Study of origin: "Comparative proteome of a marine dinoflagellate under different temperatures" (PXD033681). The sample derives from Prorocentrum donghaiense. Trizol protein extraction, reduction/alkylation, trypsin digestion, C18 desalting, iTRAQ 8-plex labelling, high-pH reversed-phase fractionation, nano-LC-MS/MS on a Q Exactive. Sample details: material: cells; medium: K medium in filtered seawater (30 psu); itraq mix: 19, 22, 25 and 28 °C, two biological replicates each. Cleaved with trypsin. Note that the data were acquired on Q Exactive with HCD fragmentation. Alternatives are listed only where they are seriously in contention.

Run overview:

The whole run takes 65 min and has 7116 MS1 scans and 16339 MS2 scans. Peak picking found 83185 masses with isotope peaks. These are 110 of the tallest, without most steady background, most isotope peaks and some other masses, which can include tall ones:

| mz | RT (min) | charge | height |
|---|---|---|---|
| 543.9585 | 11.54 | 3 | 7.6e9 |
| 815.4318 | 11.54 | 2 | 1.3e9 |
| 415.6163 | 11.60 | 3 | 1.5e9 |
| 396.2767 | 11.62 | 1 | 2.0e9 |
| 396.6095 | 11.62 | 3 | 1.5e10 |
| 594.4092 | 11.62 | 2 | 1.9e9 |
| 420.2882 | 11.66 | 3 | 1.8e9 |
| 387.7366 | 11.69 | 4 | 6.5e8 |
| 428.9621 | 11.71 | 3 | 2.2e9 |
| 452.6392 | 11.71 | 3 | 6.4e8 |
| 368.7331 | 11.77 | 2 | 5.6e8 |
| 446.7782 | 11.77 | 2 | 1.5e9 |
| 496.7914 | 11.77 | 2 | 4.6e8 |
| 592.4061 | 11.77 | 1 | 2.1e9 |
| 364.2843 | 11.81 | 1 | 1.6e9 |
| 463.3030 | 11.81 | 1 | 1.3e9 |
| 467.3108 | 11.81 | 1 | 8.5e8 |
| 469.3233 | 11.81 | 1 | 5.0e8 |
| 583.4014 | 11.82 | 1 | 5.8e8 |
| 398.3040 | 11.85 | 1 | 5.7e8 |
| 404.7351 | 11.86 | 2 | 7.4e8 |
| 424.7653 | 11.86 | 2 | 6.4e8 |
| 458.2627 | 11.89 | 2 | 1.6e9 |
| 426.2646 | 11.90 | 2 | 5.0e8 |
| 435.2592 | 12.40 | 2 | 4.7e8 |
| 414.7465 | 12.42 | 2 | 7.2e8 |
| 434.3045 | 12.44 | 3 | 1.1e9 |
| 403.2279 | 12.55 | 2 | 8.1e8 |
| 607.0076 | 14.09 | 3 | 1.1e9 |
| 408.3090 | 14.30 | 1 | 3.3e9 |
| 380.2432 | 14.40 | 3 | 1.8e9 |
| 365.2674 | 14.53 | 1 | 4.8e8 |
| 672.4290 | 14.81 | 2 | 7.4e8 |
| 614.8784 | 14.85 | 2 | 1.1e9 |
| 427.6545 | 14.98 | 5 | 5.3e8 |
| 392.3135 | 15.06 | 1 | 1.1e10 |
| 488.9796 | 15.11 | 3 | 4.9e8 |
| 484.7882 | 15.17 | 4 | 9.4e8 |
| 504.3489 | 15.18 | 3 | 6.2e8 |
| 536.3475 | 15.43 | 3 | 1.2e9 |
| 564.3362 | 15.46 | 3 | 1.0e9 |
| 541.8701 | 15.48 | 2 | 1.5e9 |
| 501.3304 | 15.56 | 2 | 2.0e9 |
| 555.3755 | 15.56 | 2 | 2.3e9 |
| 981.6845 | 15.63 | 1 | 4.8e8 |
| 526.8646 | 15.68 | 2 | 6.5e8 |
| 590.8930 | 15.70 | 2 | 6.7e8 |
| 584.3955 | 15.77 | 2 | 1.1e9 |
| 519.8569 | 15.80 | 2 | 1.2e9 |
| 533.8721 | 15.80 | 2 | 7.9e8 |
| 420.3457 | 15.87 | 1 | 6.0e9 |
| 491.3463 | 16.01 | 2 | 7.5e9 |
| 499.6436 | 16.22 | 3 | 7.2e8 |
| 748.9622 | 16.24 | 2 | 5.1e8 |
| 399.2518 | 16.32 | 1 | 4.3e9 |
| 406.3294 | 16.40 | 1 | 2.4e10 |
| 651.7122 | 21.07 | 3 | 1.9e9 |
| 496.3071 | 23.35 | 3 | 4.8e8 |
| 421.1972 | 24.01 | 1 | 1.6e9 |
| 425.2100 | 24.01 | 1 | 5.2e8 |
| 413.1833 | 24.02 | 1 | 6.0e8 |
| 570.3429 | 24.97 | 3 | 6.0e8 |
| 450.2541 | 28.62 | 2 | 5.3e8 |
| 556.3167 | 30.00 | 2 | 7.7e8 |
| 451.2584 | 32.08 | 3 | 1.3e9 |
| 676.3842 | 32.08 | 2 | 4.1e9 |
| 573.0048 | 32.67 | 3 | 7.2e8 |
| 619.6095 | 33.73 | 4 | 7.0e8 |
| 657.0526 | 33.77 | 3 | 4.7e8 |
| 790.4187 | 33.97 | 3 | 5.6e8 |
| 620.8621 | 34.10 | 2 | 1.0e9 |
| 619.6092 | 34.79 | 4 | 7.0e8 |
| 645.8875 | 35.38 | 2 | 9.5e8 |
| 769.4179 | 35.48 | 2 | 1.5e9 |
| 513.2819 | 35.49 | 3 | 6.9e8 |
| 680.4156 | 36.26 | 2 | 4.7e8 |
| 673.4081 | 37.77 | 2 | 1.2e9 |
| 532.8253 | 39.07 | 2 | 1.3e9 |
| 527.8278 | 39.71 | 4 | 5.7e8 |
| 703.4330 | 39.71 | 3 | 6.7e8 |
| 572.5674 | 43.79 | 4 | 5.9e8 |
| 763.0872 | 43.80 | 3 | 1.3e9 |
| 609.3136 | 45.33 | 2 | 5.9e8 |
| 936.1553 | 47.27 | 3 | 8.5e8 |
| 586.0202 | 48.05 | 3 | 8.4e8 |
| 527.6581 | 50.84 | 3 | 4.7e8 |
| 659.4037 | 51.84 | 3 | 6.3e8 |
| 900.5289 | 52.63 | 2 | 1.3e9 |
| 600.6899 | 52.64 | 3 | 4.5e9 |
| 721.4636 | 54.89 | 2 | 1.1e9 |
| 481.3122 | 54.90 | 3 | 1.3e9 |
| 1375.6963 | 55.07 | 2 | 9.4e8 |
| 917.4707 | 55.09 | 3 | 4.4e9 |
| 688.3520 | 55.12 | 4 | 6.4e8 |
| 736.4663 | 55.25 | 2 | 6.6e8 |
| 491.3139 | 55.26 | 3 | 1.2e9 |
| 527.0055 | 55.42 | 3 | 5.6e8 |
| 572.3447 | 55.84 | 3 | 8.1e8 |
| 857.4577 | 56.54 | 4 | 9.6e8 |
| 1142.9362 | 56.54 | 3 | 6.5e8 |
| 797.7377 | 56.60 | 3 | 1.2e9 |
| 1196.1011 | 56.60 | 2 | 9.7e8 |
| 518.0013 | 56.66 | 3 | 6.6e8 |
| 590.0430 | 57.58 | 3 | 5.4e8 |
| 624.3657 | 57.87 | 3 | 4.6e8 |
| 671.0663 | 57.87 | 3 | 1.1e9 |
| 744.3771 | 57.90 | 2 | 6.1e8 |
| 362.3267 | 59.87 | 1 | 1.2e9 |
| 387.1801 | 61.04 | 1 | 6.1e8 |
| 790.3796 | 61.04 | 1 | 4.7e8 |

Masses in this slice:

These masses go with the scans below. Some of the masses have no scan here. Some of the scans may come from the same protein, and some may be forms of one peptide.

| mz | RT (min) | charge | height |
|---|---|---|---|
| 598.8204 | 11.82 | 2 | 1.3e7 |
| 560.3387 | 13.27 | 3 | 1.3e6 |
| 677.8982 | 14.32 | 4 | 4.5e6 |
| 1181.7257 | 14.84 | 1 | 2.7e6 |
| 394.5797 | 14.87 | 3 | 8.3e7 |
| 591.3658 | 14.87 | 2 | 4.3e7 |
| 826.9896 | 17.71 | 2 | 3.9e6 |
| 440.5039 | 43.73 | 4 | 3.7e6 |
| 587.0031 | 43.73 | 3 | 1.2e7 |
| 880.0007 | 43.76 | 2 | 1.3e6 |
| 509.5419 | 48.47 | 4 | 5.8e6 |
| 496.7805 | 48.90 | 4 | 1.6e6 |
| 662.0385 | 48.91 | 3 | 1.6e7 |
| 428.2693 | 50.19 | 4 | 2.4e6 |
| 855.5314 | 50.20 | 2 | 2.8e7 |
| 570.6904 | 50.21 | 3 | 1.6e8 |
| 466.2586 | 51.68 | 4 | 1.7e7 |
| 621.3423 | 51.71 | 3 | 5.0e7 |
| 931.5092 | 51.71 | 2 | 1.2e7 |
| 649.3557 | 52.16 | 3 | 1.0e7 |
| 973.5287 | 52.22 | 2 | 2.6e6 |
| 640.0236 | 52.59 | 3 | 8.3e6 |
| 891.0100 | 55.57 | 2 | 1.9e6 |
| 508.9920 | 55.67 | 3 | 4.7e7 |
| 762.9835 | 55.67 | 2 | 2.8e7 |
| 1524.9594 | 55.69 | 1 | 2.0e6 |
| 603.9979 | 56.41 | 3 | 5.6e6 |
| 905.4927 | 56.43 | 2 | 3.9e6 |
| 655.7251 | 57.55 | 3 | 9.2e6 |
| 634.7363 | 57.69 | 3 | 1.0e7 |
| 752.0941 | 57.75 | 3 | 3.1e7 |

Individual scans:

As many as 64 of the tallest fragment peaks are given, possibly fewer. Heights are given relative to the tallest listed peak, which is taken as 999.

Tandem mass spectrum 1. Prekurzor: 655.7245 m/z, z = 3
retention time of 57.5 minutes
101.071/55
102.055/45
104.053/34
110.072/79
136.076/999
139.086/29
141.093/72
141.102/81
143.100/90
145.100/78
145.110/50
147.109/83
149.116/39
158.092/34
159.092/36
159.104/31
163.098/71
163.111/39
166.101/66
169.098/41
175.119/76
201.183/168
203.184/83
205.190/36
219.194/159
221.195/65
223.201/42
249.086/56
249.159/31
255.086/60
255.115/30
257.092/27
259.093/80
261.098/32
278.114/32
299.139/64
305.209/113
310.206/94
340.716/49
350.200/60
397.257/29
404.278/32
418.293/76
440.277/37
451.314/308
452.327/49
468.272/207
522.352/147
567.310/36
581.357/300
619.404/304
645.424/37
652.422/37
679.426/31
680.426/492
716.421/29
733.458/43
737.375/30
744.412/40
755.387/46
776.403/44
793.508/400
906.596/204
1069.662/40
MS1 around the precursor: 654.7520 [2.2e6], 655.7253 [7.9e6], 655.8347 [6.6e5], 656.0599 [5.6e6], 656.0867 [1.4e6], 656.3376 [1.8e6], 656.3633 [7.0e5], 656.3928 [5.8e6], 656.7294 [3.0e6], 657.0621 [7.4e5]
Putative peptide: [iTRAQ8plex]-YLVLLYYNPAK[iTRAQ8plex], probability 99%
Protein: RRM domain-containing protein (PCOR1329_LOCUS75513, A0ABN9XE54, Prorocentrum cordatum)
What each peak is:
ion	m/z
immonium Y	136.076
b3	680.426
b4	793.508
y1	451.314
y3	619.404
b2	581.357
b1	468.272
b5	906.596
y2	522.352
tag ion	305.209
y3²⁺	310.206
PA-CO internal	141.102
PA internal	169.098
b6	1069.662
a1	440.277
a3	652.422
YN internal	278.114
y4-NH3	716.421

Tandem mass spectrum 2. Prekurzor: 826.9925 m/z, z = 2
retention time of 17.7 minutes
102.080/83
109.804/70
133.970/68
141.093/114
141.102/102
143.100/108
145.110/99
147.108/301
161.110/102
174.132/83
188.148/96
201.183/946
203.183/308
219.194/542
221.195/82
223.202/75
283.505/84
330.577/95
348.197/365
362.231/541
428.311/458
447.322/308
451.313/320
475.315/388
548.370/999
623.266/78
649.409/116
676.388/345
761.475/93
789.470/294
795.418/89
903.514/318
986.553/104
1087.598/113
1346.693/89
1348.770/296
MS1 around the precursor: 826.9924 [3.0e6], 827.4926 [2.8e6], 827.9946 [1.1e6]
Putative peptide: [iTRAQ8plex]-GLSNLNTTPK[iTRAQ8plex], probability 99%
Protein: GS catalytic domain-containing protein (PCOR1329_LOCUS38580, A0ABN9TFA4, Prorocentrum cordatum)
What each peak is:
ion	m/z
y2	548.370
b1	362.231
b2	475.315
b4	676.388
y1	451.313
b6	903.514
a2	447.322
b5	789.470
y3	649.409
b8-H2O	1087.598
b7-H2O	986.553
a5	761.475

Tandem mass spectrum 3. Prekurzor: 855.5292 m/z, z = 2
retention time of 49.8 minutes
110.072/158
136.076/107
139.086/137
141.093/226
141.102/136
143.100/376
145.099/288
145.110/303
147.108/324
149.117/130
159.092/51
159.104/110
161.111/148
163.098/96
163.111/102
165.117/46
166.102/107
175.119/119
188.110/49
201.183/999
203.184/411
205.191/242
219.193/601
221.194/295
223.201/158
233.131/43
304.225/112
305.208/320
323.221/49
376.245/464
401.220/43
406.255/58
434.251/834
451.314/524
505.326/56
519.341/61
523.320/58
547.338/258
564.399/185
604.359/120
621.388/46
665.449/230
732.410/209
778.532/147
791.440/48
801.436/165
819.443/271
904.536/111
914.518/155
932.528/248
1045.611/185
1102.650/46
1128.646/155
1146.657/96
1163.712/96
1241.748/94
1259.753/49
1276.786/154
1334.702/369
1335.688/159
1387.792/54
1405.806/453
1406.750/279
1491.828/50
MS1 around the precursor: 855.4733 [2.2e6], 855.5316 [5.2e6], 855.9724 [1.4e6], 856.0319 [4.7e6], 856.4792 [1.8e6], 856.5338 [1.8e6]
Putative peptide: [iTRAQ8plex]-ELGQSILTLK[iTRAQ8plex], probability 99%
Protein: Cilia- and flagella-associated protein 206 (PCOR1329_LOCUS70294, A0ABN9WWD7, Prorocentrum cordatum)
What each peak is:
ion	m/z
b1	434.251
y1	451.314
tag ion	305.208
b5	819.443
b2	547.338
b6	932.528
y3	665.449
b4	732.410
b7	1045.611
y2	564.399
b5-H2O	801.436
b6-H2O	914.518
b8-H2O	1128.646
y9	1276.786
y4	778.532
b3	604.359
a6	904.536
b8	1146.657
y8	1163.712
b9-H2O	1241.748
a2	519.341
a1	406.255
b9	1259.753

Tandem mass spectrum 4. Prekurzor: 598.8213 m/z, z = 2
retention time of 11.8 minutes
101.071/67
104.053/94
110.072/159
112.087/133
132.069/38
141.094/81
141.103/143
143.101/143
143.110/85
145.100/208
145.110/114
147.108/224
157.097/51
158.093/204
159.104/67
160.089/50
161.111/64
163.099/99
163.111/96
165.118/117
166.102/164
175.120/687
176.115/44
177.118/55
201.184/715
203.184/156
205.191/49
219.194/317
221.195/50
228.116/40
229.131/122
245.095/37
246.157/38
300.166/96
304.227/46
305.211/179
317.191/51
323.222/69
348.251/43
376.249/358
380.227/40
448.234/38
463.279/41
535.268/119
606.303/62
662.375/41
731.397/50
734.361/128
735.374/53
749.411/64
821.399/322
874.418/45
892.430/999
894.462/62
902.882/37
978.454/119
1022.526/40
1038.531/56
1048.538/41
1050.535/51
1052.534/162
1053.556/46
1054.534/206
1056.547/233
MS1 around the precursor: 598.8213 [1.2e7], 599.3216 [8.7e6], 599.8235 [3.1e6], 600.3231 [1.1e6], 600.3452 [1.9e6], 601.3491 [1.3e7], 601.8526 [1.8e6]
Putative peptide: [iTRAQ8plex]-ASQASMAAR, probability 99%
Protein: Uncharacterized protein (PCOR1329_LOCUS68760, A0ABN9WR71, Prorocentrum cordatum)
What each peak is:
ion	m/z
y1	175.120
b1	376.249
y8	821.399
y1-NH3	158.093
tag ion	305.211
immonium R-NH3	112.087
y7	734.361
y2-NH3	229.131
y5	535.268
y3-NH3	300.166
immonium M	104.053
immonium Q	101.071
b5	749.411
y6	606.303
y3	317.191
b5-H2O	731.397
a1	348.251
b2	463.279
b4	662.375
b8	1022.526
y4	448.234
y2	246.157

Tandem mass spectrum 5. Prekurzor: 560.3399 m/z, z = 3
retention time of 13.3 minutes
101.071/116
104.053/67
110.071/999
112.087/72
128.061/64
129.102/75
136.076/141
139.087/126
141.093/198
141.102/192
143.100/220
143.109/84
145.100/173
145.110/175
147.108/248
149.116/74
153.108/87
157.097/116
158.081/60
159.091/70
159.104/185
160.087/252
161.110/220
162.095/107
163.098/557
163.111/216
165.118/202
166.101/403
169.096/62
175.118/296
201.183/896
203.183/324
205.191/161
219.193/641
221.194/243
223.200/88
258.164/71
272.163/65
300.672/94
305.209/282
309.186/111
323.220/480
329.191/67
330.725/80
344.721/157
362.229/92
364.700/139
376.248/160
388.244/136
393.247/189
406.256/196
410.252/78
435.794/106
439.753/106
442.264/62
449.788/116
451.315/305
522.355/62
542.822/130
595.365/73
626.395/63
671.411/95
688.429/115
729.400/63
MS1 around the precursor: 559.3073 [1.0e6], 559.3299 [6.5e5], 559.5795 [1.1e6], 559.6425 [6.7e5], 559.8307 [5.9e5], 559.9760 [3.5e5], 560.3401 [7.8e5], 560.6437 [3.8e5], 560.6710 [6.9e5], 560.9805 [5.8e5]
Putative peptide: [iTRAQ8plex]-RVQPIADGSK[iTRAQ8plex], probability 90%
Protein: Cytochrome f large domain-containing protein (PCOR1329_LOCUS56077, A0ABN9VA25, Prorocentrum cordatum)
What each peak is:
ion	m/z
y1	451.315
tag ion	305.209
b4²⁺	393.247
b3²⁺	344.721
b7²⁺	542.822
immonium Q	101.071
b5²⁺	449.788
b3	688.429
b3-NH3	671.411
y3	595.365
immonium R-NH3	112.087

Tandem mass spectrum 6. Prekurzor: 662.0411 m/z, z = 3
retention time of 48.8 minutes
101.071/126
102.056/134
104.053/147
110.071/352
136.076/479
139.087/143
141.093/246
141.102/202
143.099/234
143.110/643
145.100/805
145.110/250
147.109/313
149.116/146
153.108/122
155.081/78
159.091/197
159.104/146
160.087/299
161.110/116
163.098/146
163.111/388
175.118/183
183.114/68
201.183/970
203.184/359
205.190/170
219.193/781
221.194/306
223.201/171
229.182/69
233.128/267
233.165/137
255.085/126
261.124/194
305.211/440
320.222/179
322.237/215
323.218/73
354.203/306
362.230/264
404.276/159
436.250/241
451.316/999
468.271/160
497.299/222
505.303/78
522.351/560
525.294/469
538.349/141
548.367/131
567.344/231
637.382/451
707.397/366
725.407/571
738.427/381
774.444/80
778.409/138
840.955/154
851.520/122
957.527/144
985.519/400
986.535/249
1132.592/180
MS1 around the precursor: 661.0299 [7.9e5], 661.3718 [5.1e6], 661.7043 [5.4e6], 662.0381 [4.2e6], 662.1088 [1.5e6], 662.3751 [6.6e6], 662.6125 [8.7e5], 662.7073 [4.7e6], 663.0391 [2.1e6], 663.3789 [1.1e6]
Putative peptide: [iTRAQ8plex]-GYISPYFITDAK[iTRAQ8plex] isolated at M+1, probability 99%
Protein: Heat shock protein 60 (PMIC02512_LOCUS3585, A0A7S2X6N8, Prorocentrum micans)
What each peak is:
ion	m/z
y1	451.316
b4	725.407
y2	522.351
immonium Y	136.076
b2	525.294
y3	637.382
tag ion	305.211
b6	985.519
y4	738.427
b4-H2O	707.397
b1	362.230
a2	497.299
b7	1132.592
a6	957.527
y5	851.520

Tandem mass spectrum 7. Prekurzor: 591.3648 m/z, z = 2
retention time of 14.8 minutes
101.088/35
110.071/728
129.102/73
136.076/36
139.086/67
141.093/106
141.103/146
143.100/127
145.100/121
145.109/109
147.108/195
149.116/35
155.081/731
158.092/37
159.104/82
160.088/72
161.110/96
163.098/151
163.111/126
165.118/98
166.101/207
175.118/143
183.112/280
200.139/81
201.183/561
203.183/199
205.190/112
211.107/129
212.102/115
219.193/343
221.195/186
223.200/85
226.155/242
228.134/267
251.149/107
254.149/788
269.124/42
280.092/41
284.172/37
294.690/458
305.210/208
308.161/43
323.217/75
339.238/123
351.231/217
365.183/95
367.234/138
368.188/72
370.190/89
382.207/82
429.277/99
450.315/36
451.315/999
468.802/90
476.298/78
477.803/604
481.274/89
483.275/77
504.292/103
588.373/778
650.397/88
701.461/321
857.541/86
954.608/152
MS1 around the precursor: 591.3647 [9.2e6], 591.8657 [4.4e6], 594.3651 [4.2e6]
Putative peptide: LNPGVLHK[iTRAQ8plex], probability 99%
Protein: Large ribosomal subunit protein uL4 C-terminal domain-containing protein (PCOR1329_LOCUS70599, A0ABN9WXH7, Prorocentrum cordatum)
What each peak is:
ion	m/z
y1	451.315
PGV internal	254.149
y2	588.373
immonium H	110.071
y6²⁺	477.803
y3	701.461
b2	228.134
tag ion	305.210
PGVL internal	367.234
b2-NH3	211.107
PGVLH internal	504.292
y5²⁺	429.277
b4-NH3	365.183
b5	481.274
y5	857.541
b4	382.207
a2	200.139
NPGV internal	368.188
b3-NH3	308.161
NPG internal	269.124

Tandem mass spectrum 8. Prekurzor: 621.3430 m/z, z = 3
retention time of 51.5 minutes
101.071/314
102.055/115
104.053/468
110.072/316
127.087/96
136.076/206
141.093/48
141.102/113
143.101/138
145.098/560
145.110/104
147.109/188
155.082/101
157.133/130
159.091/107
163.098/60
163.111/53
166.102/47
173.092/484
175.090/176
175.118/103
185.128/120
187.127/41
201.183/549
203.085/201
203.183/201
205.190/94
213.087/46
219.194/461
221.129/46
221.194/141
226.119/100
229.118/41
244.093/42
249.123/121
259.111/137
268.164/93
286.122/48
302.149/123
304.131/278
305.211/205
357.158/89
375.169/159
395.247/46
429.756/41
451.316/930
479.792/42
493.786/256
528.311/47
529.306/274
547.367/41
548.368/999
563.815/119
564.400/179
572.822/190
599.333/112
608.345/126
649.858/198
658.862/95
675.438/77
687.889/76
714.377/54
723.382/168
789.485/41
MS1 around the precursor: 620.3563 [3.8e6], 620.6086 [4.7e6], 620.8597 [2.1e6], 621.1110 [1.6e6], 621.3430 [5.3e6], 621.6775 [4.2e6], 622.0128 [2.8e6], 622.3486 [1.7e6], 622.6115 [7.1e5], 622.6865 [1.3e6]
Putative peptide: TAMAIATFLEQHPK[iTRAQ8plex], probability 99%
Protein: Cystathionine gamma-lyase (PCOR1329_LOCUS82712, A0ABN9YAU9, Prorocentrum cordatum)
What each peak is:
ion	m/z
y2	548.368
y1	451.316
a2	145.098
b2	173.092
immonium M	104.053
immonium H	110.072
immonium Q	101.071
b3	304.131
tag ion	305.211
AM internal	203.085
AM-CO internal	175.090
b4	375.169
AI-CO internal	157.133
TF internal	249.123
AI internal	185.128
immonium E	102.055
b2-H2O	155.082
b4-H2O	357.158
y9²⁺	687.889
b3-H2O	286.122
y6²⁺	528.311
TF-CO internal	221.129

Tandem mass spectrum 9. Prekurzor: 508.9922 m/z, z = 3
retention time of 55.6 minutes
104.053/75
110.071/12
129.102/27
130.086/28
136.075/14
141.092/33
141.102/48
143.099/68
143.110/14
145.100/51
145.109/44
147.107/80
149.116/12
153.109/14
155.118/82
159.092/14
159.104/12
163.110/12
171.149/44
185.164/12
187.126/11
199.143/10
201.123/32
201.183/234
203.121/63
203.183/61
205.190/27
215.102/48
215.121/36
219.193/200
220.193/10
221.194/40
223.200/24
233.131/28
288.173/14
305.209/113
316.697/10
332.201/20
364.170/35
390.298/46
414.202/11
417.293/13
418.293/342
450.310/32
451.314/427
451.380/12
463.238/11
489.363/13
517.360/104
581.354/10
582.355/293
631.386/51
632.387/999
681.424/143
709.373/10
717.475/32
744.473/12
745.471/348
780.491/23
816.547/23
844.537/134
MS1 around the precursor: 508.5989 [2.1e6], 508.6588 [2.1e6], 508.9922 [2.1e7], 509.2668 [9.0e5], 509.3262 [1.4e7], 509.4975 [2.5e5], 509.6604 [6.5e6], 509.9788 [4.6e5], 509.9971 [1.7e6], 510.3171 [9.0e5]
Putative peptide: [iTRAQ8plex]-IVDIVVMK[iTRAQ8plex], probability 99%
Protein: RRM domain-containing protein (PCOR1329_LOCUS28100, A0ABN9SEU9, Prorocentrum cordatum)
What each peak is:
ion	m/z
b3	632.387
y1	451.314
b4	745.471
b1	418.293
y2	582.355
y3	681.424
b5	844.537
tag ion	305.209
b2	517.360
immonium M	104.053
VD internal	215.102
a1	390.298
VV-CO internal	171.149
a4	717.475
a5	816.547
y4	780.491
a2	489.363
VV internal	199.143

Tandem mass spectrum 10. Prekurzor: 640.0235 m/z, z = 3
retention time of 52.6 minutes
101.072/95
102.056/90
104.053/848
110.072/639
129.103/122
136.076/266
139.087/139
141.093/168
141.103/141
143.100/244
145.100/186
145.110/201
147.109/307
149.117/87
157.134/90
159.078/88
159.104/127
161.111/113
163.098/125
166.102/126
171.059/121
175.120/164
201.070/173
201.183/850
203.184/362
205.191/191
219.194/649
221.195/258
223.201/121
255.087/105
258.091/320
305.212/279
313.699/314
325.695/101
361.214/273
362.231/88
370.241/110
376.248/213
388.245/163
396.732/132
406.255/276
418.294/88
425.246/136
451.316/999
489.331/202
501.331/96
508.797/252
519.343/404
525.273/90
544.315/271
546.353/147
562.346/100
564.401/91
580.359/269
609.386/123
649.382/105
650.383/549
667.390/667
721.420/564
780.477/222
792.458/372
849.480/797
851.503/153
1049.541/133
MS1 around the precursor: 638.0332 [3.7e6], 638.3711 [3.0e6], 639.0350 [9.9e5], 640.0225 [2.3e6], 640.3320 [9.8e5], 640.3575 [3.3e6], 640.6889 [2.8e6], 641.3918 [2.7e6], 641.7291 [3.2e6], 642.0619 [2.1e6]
Putative peptide: [iTRAQ8plex]-TIMAAGMSALSEK[iTRAQ8plex], probability 99%
Protein: GS catalytic domain-containing protein (PCOR1329_LOCUS38580, A0ABN9TFA4, Prorocentrum cordatum)
What each peak is:
ion	m/z
y1	451.316
immonium M	104.053
b6	849.480
y3	667.390
b4	721.420
b3	650.383
b2	519.343
b5	792.458
tag ion	305.212
b1	406.255
y2	580.359
y4	780.477
y5	851.503
b8-H2O	1049.541
y3-H2O	649.382
y2-H2O	562.346
b2-H2O	501.331
immonium E	102.056
SA internal	159.078

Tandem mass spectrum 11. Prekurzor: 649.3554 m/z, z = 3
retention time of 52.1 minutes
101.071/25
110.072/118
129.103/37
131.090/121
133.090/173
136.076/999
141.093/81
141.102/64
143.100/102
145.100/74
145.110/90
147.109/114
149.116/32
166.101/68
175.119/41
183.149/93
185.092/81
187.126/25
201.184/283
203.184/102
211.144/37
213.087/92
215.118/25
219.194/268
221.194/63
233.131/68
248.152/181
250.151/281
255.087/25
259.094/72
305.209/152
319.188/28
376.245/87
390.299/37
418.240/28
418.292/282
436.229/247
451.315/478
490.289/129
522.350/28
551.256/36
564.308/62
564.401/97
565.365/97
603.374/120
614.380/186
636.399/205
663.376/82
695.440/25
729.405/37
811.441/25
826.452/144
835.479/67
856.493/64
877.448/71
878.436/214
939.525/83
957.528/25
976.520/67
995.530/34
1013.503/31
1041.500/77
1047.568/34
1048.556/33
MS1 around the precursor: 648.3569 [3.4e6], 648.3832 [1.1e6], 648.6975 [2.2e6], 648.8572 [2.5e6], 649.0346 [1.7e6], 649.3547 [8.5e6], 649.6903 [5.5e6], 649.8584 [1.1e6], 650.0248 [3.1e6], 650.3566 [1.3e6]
Putative peptide: [iTRAQ8plex]-IFAYGTYPDYK[iTRAQ8plex], probability 98%
Protein: PCI domain-containing protein (PCOR1329_LOCUS37742, A0ABN9TCC5, Prorocentrum cordatum)
What each peak is:
ion	m/z
immonium Y	136.076
y1	451.315
b1	418.292
b3	636.399
y2	614.380
tag ion	305.209
y4	826.452
b2	565.365
b6-H2O	939.525
b5	856.493
y3	729.405
a1	390.299
b6	957.528

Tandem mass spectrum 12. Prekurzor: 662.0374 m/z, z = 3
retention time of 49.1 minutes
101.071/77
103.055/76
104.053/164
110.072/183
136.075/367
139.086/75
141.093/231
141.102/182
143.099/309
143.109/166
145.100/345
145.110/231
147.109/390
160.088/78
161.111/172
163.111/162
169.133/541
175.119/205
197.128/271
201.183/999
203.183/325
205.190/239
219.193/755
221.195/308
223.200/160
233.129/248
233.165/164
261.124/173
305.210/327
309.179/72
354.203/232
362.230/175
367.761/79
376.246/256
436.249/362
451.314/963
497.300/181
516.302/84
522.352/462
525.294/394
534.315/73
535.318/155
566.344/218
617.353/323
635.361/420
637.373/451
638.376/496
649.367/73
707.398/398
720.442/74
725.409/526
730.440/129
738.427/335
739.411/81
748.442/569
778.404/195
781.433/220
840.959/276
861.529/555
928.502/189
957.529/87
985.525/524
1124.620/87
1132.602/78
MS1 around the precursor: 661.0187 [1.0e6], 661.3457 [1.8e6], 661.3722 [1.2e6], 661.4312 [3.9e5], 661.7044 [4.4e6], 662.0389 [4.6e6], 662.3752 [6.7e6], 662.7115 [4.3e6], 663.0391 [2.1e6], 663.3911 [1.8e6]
Putative peptide: [iTRAQ8plex]-GYISPYFITDAK[iTRAQ8plex] isolated at M+1, probability 99%
Protein: Heat shock protein 60 (PMIC02512_LOCUS3585, A0A7S2X6N8, Prorocentrum micans)
What each peak is:
ion	m/z
y1	451.314
b4	725.409
b6	985.525
b3	638.376
y2	522.352
y3	637.373
b4-H2O	707.398
b2	525.294
immonium Y	136.075
y4	738.427
tag ion	305.210
a2	497.300
b1	362.230
a6	957.529
b7	1132.602

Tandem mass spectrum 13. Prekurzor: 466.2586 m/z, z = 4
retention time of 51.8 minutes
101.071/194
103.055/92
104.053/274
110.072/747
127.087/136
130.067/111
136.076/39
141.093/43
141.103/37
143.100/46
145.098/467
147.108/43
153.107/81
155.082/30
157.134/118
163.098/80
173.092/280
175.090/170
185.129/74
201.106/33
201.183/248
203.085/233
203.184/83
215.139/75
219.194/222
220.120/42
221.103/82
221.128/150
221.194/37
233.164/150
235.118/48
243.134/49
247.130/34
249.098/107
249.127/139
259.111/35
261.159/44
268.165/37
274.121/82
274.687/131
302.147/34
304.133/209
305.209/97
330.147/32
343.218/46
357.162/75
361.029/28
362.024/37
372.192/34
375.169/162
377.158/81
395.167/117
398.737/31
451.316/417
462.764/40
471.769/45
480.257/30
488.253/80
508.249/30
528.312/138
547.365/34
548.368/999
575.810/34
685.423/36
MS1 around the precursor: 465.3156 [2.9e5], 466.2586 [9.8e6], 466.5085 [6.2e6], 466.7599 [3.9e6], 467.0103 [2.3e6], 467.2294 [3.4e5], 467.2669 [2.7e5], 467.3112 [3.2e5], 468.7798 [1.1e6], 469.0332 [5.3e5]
The same neutral mass as scan 8, at another charge and at about the same time. Recurring here: scan 8's b2, b3, b4, y1, y2 and y6²⁺.
Putative peptide: TAMAIATFLEQHPK[iTRAQ8plex], probability 99%
Protein: Cystathionine gamma-lyase (PCOR1329_LOCUS82712, A0ABN9YAU9, Prorocentrum cordatum)
What each peak is:
ion	m/z
y2	548.368
immonium H	110.072
a2	145.098
y1	451.316
b2	173.092
immonium M	104.053
AM internal	203.085
b3	304.133
immonium Q	101.071
AM-CO internal	175.090
b4	375.169
FL-CO internal	233.164
y6²⁺	528.312
y2²⁺	274.687
AI-CO internal	157.134
EQH internal	395.167
AMA internal	274.121
EQH-H2O internal	377.158
b5	488.253
LE-CO internal	215.139
b4-H2O	357.162
AI internal	185.129
LE internal	243.134
HP internal	235.118
y3²⁺	343.218
y5²⁺	471.769
FL internal	261.159
y5-H2O²⁺	462.764
y3	685.423
y4-NH3²⁺	398.737
b2-H2O	155.082
LEQH internal	508.249

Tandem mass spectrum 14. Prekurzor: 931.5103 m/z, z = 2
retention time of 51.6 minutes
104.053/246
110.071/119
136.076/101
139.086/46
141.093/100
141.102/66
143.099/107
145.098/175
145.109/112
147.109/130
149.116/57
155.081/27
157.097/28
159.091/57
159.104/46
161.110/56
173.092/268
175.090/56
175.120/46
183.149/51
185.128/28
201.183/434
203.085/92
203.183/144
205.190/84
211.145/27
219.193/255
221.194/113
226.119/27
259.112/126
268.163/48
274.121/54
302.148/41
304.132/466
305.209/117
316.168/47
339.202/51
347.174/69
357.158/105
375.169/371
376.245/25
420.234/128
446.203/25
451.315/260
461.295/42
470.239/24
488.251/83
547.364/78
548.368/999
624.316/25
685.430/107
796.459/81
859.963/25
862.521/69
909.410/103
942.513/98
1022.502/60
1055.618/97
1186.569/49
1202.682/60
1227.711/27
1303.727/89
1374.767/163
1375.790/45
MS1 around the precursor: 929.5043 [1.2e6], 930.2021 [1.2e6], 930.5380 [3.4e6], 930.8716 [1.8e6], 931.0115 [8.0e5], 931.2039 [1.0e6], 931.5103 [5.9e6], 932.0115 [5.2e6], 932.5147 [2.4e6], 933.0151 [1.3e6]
Same neutral mass as scan 13, at another charge and at about the same time. Recurring here: that scan's b2, b3, b4, b5, y1, y2 and y3.
Putative peptide: TAMAIATFLEQHPK[iTRAQ8plex], probability 99%
Protein: Cystathionine gamma-lyase (PCOR1329_LOCUS82712, A0ABN9YAU9, Prorocentrum cordatum)
What each peak is:
ion	m/z
y2	548.368
b3	304.132
b4	375.169
b2	173.092
y1	451.315
immonium M	104.053
a2	145.098
y9	1374.767
immonium H	110.071
y3	685.430
b4-H2O	357.158
y6	1055.618
AM internal	203.085
y8	1303.727
b5	488.251
y4-NH3	796.459
a4	347.174
y7	1202.682
AM-CO internal	175.090
AMA internal	274.121
MAI internal	316.168
AI internal	185.128
b2-H2O	155.081
b5-H2O	470.239

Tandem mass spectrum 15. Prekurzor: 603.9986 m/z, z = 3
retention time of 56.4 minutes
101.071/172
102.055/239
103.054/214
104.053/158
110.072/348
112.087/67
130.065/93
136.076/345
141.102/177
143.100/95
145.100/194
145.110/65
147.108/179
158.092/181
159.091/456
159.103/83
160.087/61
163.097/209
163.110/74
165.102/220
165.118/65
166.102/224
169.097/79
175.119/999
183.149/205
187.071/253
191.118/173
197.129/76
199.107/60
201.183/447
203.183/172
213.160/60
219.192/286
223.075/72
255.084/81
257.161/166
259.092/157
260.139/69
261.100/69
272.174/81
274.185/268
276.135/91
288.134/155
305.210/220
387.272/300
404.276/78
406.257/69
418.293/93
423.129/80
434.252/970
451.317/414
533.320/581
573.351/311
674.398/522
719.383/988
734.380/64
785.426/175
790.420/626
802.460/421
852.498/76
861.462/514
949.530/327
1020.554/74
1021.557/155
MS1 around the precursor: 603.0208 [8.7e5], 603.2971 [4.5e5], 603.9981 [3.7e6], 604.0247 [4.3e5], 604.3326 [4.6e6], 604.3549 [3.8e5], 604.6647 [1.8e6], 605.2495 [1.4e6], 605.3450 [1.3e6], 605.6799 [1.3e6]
Putative peptide: [iTRAQ8plex]-EVADAAFQTWIVR, probability 99%
Protein: Cyclic nucleotide-binding domain-containing protein (PCOR1329_LOCUS78355, A0ABN9XT67, Prorocentrum cordatum)
What each peak is:
ion	m/z
y1	175.119
b4	719.383
b1	434.252
b5	790.420
b2	533.320
y5	674.398
b6	861.462
immonium W	159.091
y6	802.460
y7	949.530
y4	573.351
y3	387.272
y2	274.185
AD internal	187.071
immonium E	102.055
tag ion	305.210
y1-NH3	158.092
y6-NH3	785.426
immonium Q	101.071
y2-NH3	257.161
TW internal	288.134
FQ internal	276.135
y8	1020.554
TW-CO internal	260.139
a1	406.257
immonium R-NH3	112.087
IV internal	213.160

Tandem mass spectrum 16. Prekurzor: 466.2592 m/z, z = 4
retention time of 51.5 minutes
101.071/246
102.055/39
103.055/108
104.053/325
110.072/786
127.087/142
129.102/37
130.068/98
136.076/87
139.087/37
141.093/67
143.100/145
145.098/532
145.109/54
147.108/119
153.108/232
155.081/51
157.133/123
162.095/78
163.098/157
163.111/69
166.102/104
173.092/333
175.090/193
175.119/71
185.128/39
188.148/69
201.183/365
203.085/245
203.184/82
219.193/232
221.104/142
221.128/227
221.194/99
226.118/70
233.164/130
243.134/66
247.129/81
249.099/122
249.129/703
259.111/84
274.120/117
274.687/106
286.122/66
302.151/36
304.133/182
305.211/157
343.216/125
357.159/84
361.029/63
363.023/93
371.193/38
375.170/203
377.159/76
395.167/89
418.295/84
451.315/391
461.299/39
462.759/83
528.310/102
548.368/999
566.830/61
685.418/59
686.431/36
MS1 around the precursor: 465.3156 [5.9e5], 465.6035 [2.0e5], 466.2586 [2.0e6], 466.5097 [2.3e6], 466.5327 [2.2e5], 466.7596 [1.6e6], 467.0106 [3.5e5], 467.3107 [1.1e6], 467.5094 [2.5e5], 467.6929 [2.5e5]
Same neutral mass as scan 8, at another charge and at about the same time. Shared peaks include that scan's b2, b3, b4, y1, y2 and y6²⁺.
Putative peptide: TAMAIATFLEQHPK[iTRAQ8plex], probability 99%
Protein: Cystathionine gamma-lyase (PCOR1329_LOCUS82712, A0ABN9YAU9, Prorocentrum cordatum)
What each peak is:
ion	m/z
y2	548.368
immonium H	110.072
a2	145.098
y1	451.315
b2	173.092
immonium M	104.053
immonium Q	101.071
AM internal	203.085
b4	375.170
AM-CO internal	175.090
b3	304.133
tag ion	305.211
y3²⁺	343.216
AI-CO internal	157.133
AMA internal	274.120
y2²⁺	274.687
y6²⁺	528.310
EQH internal	395.167
b4-H2O	357.159
y5-H2O²⁺	462.759
b3-H2O	286.122
LE internal	243.134
y3	685.418
b2-H2O	155.081
immonium E	102.055
AI internal	185.128
LEQ internal	371.193

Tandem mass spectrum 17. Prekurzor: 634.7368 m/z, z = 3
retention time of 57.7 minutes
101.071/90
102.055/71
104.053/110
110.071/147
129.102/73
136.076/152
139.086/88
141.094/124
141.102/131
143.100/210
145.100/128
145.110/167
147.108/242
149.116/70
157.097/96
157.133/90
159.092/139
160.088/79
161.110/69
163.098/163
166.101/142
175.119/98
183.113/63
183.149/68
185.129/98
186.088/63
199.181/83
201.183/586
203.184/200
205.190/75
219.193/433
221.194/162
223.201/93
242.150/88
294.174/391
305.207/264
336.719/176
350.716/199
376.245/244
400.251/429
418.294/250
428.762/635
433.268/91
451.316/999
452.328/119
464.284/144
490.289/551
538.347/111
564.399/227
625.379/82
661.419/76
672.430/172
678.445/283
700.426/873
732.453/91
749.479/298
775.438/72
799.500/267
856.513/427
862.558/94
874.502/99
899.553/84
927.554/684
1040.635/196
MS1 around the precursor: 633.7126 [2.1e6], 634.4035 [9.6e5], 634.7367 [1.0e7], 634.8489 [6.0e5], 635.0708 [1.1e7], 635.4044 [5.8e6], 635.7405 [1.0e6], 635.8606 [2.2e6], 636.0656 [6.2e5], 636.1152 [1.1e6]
Putative peptide: [iTRAQ8plex]-AGGPLVGALLANLK[iTRAQ8plex], probability 99%
Protein: HEAT repeat-containing protein 1 (PCOR1329_LOCUS3085, A0ABN9PLJ3, Prorocentrum cordatum)
What each peak is:
ion	m/z
y1	451.316
b5	700.426
b8	927.554
b3	490.289
b7	856.513
y4	749.479
y3	678.445
b6	799.500
b1	376.245
y2	564.399
b9	1040.635
a5	672.430
AL internal	185.129
VG internal	157.097
y5	862.558
y4-NH3	732.453
b2	433.268
AL-CO internal	157.133
GAL internal	242.150
a8	899.553
y3-NH3	661.419
VG-CO internal	129.102
AN internal	186.088

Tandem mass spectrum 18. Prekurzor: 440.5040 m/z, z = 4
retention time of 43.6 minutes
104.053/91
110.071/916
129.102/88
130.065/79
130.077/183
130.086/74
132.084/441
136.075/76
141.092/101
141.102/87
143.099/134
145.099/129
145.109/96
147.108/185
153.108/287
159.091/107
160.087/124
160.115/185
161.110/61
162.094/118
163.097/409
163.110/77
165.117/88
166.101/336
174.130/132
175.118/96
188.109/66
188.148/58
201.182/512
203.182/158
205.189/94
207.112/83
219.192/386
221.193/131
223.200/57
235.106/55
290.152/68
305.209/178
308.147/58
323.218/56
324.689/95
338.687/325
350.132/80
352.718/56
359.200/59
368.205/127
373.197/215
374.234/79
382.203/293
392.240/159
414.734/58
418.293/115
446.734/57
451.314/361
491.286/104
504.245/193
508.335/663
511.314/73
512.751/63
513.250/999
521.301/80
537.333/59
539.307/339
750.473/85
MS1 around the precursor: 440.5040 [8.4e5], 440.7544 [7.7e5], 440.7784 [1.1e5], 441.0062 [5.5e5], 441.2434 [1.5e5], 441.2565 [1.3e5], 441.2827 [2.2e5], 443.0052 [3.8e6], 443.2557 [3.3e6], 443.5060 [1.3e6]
Putative peptide: [iTRAQ8plex]-SFHSFDLIGK[iTRAQ8plex], probability 99%
Protein: Uncharacterized protein (PCOR1329_LOCUS79315, A0ABN9XWT9, Prorocentrum cordatum)
What each peak is:
ion	m/z
b6²⁺	513.250
immonium H	110.071
y2	508.335
y1	451.314
b2	539.307
b3²⁺	338.687
b4²⁺	382.203
b4-H2O²⁺	373.197
b6-H2O²⁺	504.245
tag ion	305.209
b1	392.240
SF-CO internal	207.112
SFD internal	350.132
b2-H2O	521.301
a2	511.314
b5-H2O²⁺	446.734
SF internal	235.106

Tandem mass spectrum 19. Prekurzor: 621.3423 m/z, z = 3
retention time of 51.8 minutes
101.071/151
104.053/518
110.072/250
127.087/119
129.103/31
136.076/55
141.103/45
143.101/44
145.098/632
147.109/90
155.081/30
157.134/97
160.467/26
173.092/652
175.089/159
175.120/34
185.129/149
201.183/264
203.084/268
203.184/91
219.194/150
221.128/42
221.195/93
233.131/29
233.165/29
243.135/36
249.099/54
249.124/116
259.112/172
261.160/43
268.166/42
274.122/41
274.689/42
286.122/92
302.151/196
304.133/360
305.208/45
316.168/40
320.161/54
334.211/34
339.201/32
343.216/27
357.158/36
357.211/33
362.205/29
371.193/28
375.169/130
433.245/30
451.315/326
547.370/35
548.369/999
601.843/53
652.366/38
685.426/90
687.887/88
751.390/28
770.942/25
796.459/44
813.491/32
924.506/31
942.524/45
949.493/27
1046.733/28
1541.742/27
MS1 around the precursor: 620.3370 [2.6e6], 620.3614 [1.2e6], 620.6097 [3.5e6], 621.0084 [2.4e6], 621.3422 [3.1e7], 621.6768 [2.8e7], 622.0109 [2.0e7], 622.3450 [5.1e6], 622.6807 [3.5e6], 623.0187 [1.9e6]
Same neutral mass as scan 13, at another charge and at about the same time. The peaks in common include scan 13's b2, b3, b4, y1, y2, y2²⁺, y3 and y3²⁺.
Putative peptide: TAMAIATFLEQHPK[iTRAQ8plex], probability 99%
Protein: Cystathionine gamma-lyase (PCOR1329_LOCUS82712, A0ABN9YAU9, Prorocentrum cordatum)
What each peak is:
ion	m/z
y2	548.369
b2	173.092
a2	145.098
immonium M	104.053
b3	304.133
y1	451.315
AM internal	203.084
immonium H	110.072
ATF-H2O internal	302.151
AM-CO internal	175.089
immonium Q	101.071
AI internal	185.129
b4	375.169
TF internal	249.124
AI-CO internal	157.134
b3-H2O	286.122
y3	685.426
y9²⁺	687.887
ATF internal	320.161
y7²⁺	601.843
y5	942.524
y4-NH3	796.459
FL internal	261.160
TF-CO internal	221.128
y2²⁺	274.689
AMA internal	274.122
MAI internal	316.168
y8²⁺	652.366
LE internal	243.135
b4-H2O	357.158
AIAT internal	357.211
y4	813.491
y5-H2O	924.506
IATF internal	433.245
b2-H2O	155.081
FL-CO internal	233.165
TFL internal	362.205
LEQ internal	371.193
y3²⁺	343.216
y11-H2O²⁺	770.942

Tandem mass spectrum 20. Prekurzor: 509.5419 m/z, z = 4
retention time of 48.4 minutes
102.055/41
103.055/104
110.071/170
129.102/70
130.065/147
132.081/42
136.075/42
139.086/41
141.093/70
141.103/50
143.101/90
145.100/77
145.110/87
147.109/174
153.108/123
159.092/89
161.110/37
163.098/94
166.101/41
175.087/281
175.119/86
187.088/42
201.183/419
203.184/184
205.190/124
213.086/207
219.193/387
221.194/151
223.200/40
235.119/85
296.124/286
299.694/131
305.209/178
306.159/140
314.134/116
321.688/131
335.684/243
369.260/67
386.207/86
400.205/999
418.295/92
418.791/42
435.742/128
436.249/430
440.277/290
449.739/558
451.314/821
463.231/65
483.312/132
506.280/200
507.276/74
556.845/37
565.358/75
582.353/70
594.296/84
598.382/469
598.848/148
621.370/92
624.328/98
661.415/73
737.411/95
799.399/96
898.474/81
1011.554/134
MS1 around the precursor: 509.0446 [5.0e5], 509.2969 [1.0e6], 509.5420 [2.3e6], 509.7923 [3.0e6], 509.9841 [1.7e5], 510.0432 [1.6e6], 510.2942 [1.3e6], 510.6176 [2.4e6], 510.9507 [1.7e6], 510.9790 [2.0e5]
Putative peptide: [iTRAQ8plex]-MPHEVLPDTIFK[iTRAQ8plex], probability 99%
Protein: Cytochrome f large domain-containing protein (PCOR1329_LOCUS56077, A0ABN9VA25, Prorocentrum cordatum)
What each peak is:
ion	m/z
b4²⁺	400.205
y1	451.314
b5²⁺	449.739
y2	598.382
b1	436.249
PDT-H2O internal	296.124
b3²⁺	335.684
PD internal	213.086
b6²⁺	506.280
tag ion	305.209
immonium H	110.071
b6	1011.554
y2²⁺	299.694
PDT internal	314.134
b4	799.399
PH internal	235.119
b5	898.474
immonium E	102.055

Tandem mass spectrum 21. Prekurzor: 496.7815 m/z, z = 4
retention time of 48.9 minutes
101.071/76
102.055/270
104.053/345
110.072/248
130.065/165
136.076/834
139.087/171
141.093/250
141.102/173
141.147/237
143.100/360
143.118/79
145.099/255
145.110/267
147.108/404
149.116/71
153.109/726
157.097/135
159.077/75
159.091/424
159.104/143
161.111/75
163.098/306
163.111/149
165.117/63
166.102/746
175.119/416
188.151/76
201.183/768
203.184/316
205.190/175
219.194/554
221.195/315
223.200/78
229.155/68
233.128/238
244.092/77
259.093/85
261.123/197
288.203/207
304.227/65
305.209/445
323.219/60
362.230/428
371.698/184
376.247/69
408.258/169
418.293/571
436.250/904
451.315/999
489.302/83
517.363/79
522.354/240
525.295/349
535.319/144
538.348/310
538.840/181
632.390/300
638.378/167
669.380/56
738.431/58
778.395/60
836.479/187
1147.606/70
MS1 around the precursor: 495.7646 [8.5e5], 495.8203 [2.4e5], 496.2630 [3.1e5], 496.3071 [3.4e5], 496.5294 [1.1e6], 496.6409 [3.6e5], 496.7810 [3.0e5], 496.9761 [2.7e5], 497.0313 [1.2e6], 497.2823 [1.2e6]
Putative peptide: [iTRAQ8plex]-GYISPYFITDAK[iTRAQ8plex] isolated at M+1, probability 99%
Protein: Heat shock protein 60 (PMIC02512_LOCUS3585, A0A7S2X6N8, Prorocentrum micans)
What each peak is:
ion	m/z
y1	451.315
immonium Y	136.076
tag ion	305.209
b1	362.230
b2	525.295
y2	522.354
b3	638.378
y4	738.431

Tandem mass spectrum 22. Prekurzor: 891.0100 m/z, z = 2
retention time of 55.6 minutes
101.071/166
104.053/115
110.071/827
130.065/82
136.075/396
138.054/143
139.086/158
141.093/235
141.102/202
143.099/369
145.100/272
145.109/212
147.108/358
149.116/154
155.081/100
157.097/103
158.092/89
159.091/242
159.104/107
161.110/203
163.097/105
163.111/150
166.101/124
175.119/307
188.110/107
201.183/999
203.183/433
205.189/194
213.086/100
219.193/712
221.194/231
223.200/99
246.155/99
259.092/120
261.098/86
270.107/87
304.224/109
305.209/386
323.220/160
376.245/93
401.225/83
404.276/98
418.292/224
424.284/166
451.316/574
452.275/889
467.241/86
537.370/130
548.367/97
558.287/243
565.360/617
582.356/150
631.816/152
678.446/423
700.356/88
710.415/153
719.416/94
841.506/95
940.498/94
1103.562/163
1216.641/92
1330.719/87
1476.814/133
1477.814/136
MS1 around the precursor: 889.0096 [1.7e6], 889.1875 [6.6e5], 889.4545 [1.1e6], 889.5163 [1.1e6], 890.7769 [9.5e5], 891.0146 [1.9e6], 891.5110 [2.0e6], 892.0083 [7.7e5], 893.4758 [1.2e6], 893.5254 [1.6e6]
Putative peptide: [iTRAQ8plex]-FLIYTEGAMK[iTRAQ8plex], probability 99%
Protein: Large ribosomal subunit protein uL4 C-terminal domain-containing protein (PCOR1329_LOCUS70599, A0ABN9WXH7, Prorocentrum cordatum)
What each peak is:
ion	m/z
b1	452.275
b2	565.360
y1	451.316
b3	678.446
immonium Y	136.075
tag ion	305.209
a1	424.284
y7	1103.562
y4	710.415
y2	582.356
a2	537.370
immonium M	104.053
b4	841.506
y6	940.498
y8	1216.641

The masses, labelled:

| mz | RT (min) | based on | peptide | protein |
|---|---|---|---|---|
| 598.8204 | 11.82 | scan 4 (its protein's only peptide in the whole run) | [iTRAQ8plex]-ASQASMAAR | Uncharacterized protein (A0ABN9WR71) (rests on one peptide) |
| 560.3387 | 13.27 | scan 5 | [iTRAQ8plex]-RVQPIADGSK[iTRAQ8plex] | Cytochrome f large domain-containing protein (A0ABN9VA25) |
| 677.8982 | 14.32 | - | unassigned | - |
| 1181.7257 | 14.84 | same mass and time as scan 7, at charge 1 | LNPGVLHK[iTRAQ8plex] | Large ribosomal subunit protein uL4 C-terminal domain-containing protein (A0ABN9WXH7) |
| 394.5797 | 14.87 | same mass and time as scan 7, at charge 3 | LNPGVLHK[iTRAQ8plex] | Large ribosomal subunit protein uL4 C-terminal domain-containing protein (A0ABN9WXH7) |
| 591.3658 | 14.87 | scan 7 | LNPGVLHK[iTRAQ8plex] | Large ribosomal subunit protein uL4 C-terminal domain-containing protein (A0ABN9WXH7) |
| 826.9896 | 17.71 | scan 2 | [iTRAQ8plex]-GLSNLNTTPK[iTRAQ8plex] | GS catalytic domain-containing protein (A0ABN9TFA4) |
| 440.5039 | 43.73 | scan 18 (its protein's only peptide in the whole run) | [iTRAQ8plex]-SFHSFDLIGK[iTRAQ8plex] | Uncharacterized protein (A0ABN9XWT9) (rests on one peptide) |
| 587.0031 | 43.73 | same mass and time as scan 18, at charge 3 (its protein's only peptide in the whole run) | [iTRAQ8plex]-SFHSFDLIGK[iTRAQ8plex] | Uncharacterized protein (A0ABN9XWT9) (rests on one peptide) |
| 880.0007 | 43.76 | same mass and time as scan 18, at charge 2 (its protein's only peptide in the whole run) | [iTRAQ8plex]-SFHSFDLIGK[iTRAQ8plex] | Uncharacterized protein (A0ABN9XWT9) (rests on one peptide) |
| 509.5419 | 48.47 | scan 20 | [iTRAQ8plex]-MPHEVLPDTIFK[iTRAQ8plex] | Cytochrome f large domain-containing protein (A0ABN9VA25) |
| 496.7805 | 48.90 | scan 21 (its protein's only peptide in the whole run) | [iTRAQ8plex]-GYISPYFITDAK[iTRAQ8plex] isolated at M+1 | Heat shock protein 60 (A0A7S2X6N8) (rests on one peptide) |
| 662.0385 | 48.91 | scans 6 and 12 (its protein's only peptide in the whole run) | [iTRAQ8plex]-GYISPYFITDAK[iTRAQ8plex] isolated at M+1 | Heat shock protein 60 (A0A7S2X6N8) (rests on one peptide) |
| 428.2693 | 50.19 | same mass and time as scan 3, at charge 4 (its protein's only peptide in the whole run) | [iTRAQ8plex]-ELGQSILTLK[iTRAQ8plex] | Cilia- and flagella-associated protein 206 (A0ABN9WWD7) (rests on one peptide) |
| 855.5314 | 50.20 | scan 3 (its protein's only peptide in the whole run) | [iTRAQ8plex]-ELGQSILTLK[iTRAQ8plex] | Cilia- and flagella-associated protein 206 (A0ABN9WWD7) (rests on one peptide) |
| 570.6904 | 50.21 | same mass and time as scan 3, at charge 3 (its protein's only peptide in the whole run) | [iTRAQ8plex]-ELGQSILTLK[iTRAQ8plex] | Cilia- and flagella-associated protein 206 (A0ABN9WWD7) (rests on one peptide) |
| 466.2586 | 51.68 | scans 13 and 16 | TAMAIATFLEQHPK[iTRAQ8plex] | Cystathionine gamma-lyase (A0ABN9YAU9) |
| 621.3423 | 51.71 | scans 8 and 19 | TAMAIATFLEQHPK[iTRAQ8plex] | Cystathionine gamma-lyase (A0ABN9YAU9) |
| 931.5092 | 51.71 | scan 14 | TAMAIATFLEQHPK[iTRAQ8plex] | Cystathionine gamma-lyase (A0ABN9YAU9) |
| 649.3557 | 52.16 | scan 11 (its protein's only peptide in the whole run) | [iTRAQ8plex]-IFAYGTYPDYK[iTRAQ8plex] | PCI domain-containing protein (A0ABN9TCC5) (rests on one peptide) |
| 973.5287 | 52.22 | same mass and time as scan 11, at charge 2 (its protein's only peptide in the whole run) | [iTRAQ8plex]-IFAYGTYPDYK[iTRAQ8plex] | PCI domain-containing protein (A0ABN9TCC5) (rests on one peptide) |
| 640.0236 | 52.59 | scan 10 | [iTRAQ8plex]-TIMAAGMSALSEK[iTRAQ8plex] | GS catalytic domain-containing protein (A0ABN9TFA4) |
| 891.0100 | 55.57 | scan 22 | [iTRAQ8plex]-FLIYTEGAMK[iTRAQ8plex] | Large ribosomal subunit protein uL4 C-terminal domain-containing protein (A0ABN9WXH7) |
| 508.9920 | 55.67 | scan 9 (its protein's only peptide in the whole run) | [iTRAQ8plex]-IVDIVVMK[iTRAQ8plex] | RRM domain-containing protein (A0ABN9SEU9) (rests on one peptide) |
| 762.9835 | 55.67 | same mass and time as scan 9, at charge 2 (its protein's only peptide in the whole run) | [iTRAQ8plex]-IVDIVVMK[iTRAQ8plex] | RRM domain-containing protein (A0ABN9SEU9) (rests on one peptide) |
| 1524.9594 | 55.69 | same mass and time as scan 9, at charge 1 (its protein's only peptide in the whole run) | [iTRAQ8plex]-IVDIVVMK[iTRAQ8plex] | RRM domain-containing protein (A0ABN9SEU9) (rests on one peptide) |
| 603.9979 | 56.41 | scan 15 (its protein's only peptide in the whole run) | [iTRAQ8plex]-EVADAAFQTWIVR | Cyclic nucleotide-binding domain-containing protein (A0ABN9XT67) (rests on one peptide) |
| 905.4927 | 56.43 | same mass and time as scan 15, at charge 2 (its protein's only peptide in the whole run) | [iTRAQ8plex]-EVADAAFQTWIVR | Cyclic nucleotide-binding domain-containing protein (A0ABN9XT67) (rests on one peptide) |
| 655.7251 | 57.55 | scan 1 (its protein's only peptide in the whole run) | [iTRAQ8plex]-YLVLLYYNPAK[iTRAQ8plex] | RRM domain-containing protein (A0ABN9XE54) (rests on one peptide) |
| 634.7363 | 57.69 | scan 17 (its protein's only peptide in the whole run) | [iTRAQ8plex]-AGGPLVGALLANLK[iTRAQ8plex] | HEAT repeat-containing protein 1 (A0ABN9PLJ3) (rests on one peptide) |
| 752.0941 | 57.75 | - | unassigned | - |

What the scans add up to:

- Scans 2 and 10: 2 peptides of GS catalytic domain-containing protein (PCOR1329_LOCUS38580, A0ABN9TFA4, Prorocentrum cordatum). These scans cover residues 562-574 and 614-623 of its 772 residues.
- Scans 5 and 20: 2 peptides of Cytochrome f large domain-containing protein (PCOR1329_LOCUS56077, A0ABN9VA25, Prorocentrum cordatum). These scans cover residues 353-364 and 376-385 of its 1008 residues.
- Scans 7 and 22: 2 peptides of Large ribosomal subunit protein uL4 C-terminal domain-containing protein (PCOR1329_LOCUS70599, A0ABN9WXH7, Prorocentrum cordatum). These scans cover residues 250-259 and 328-335 of its 410 residues.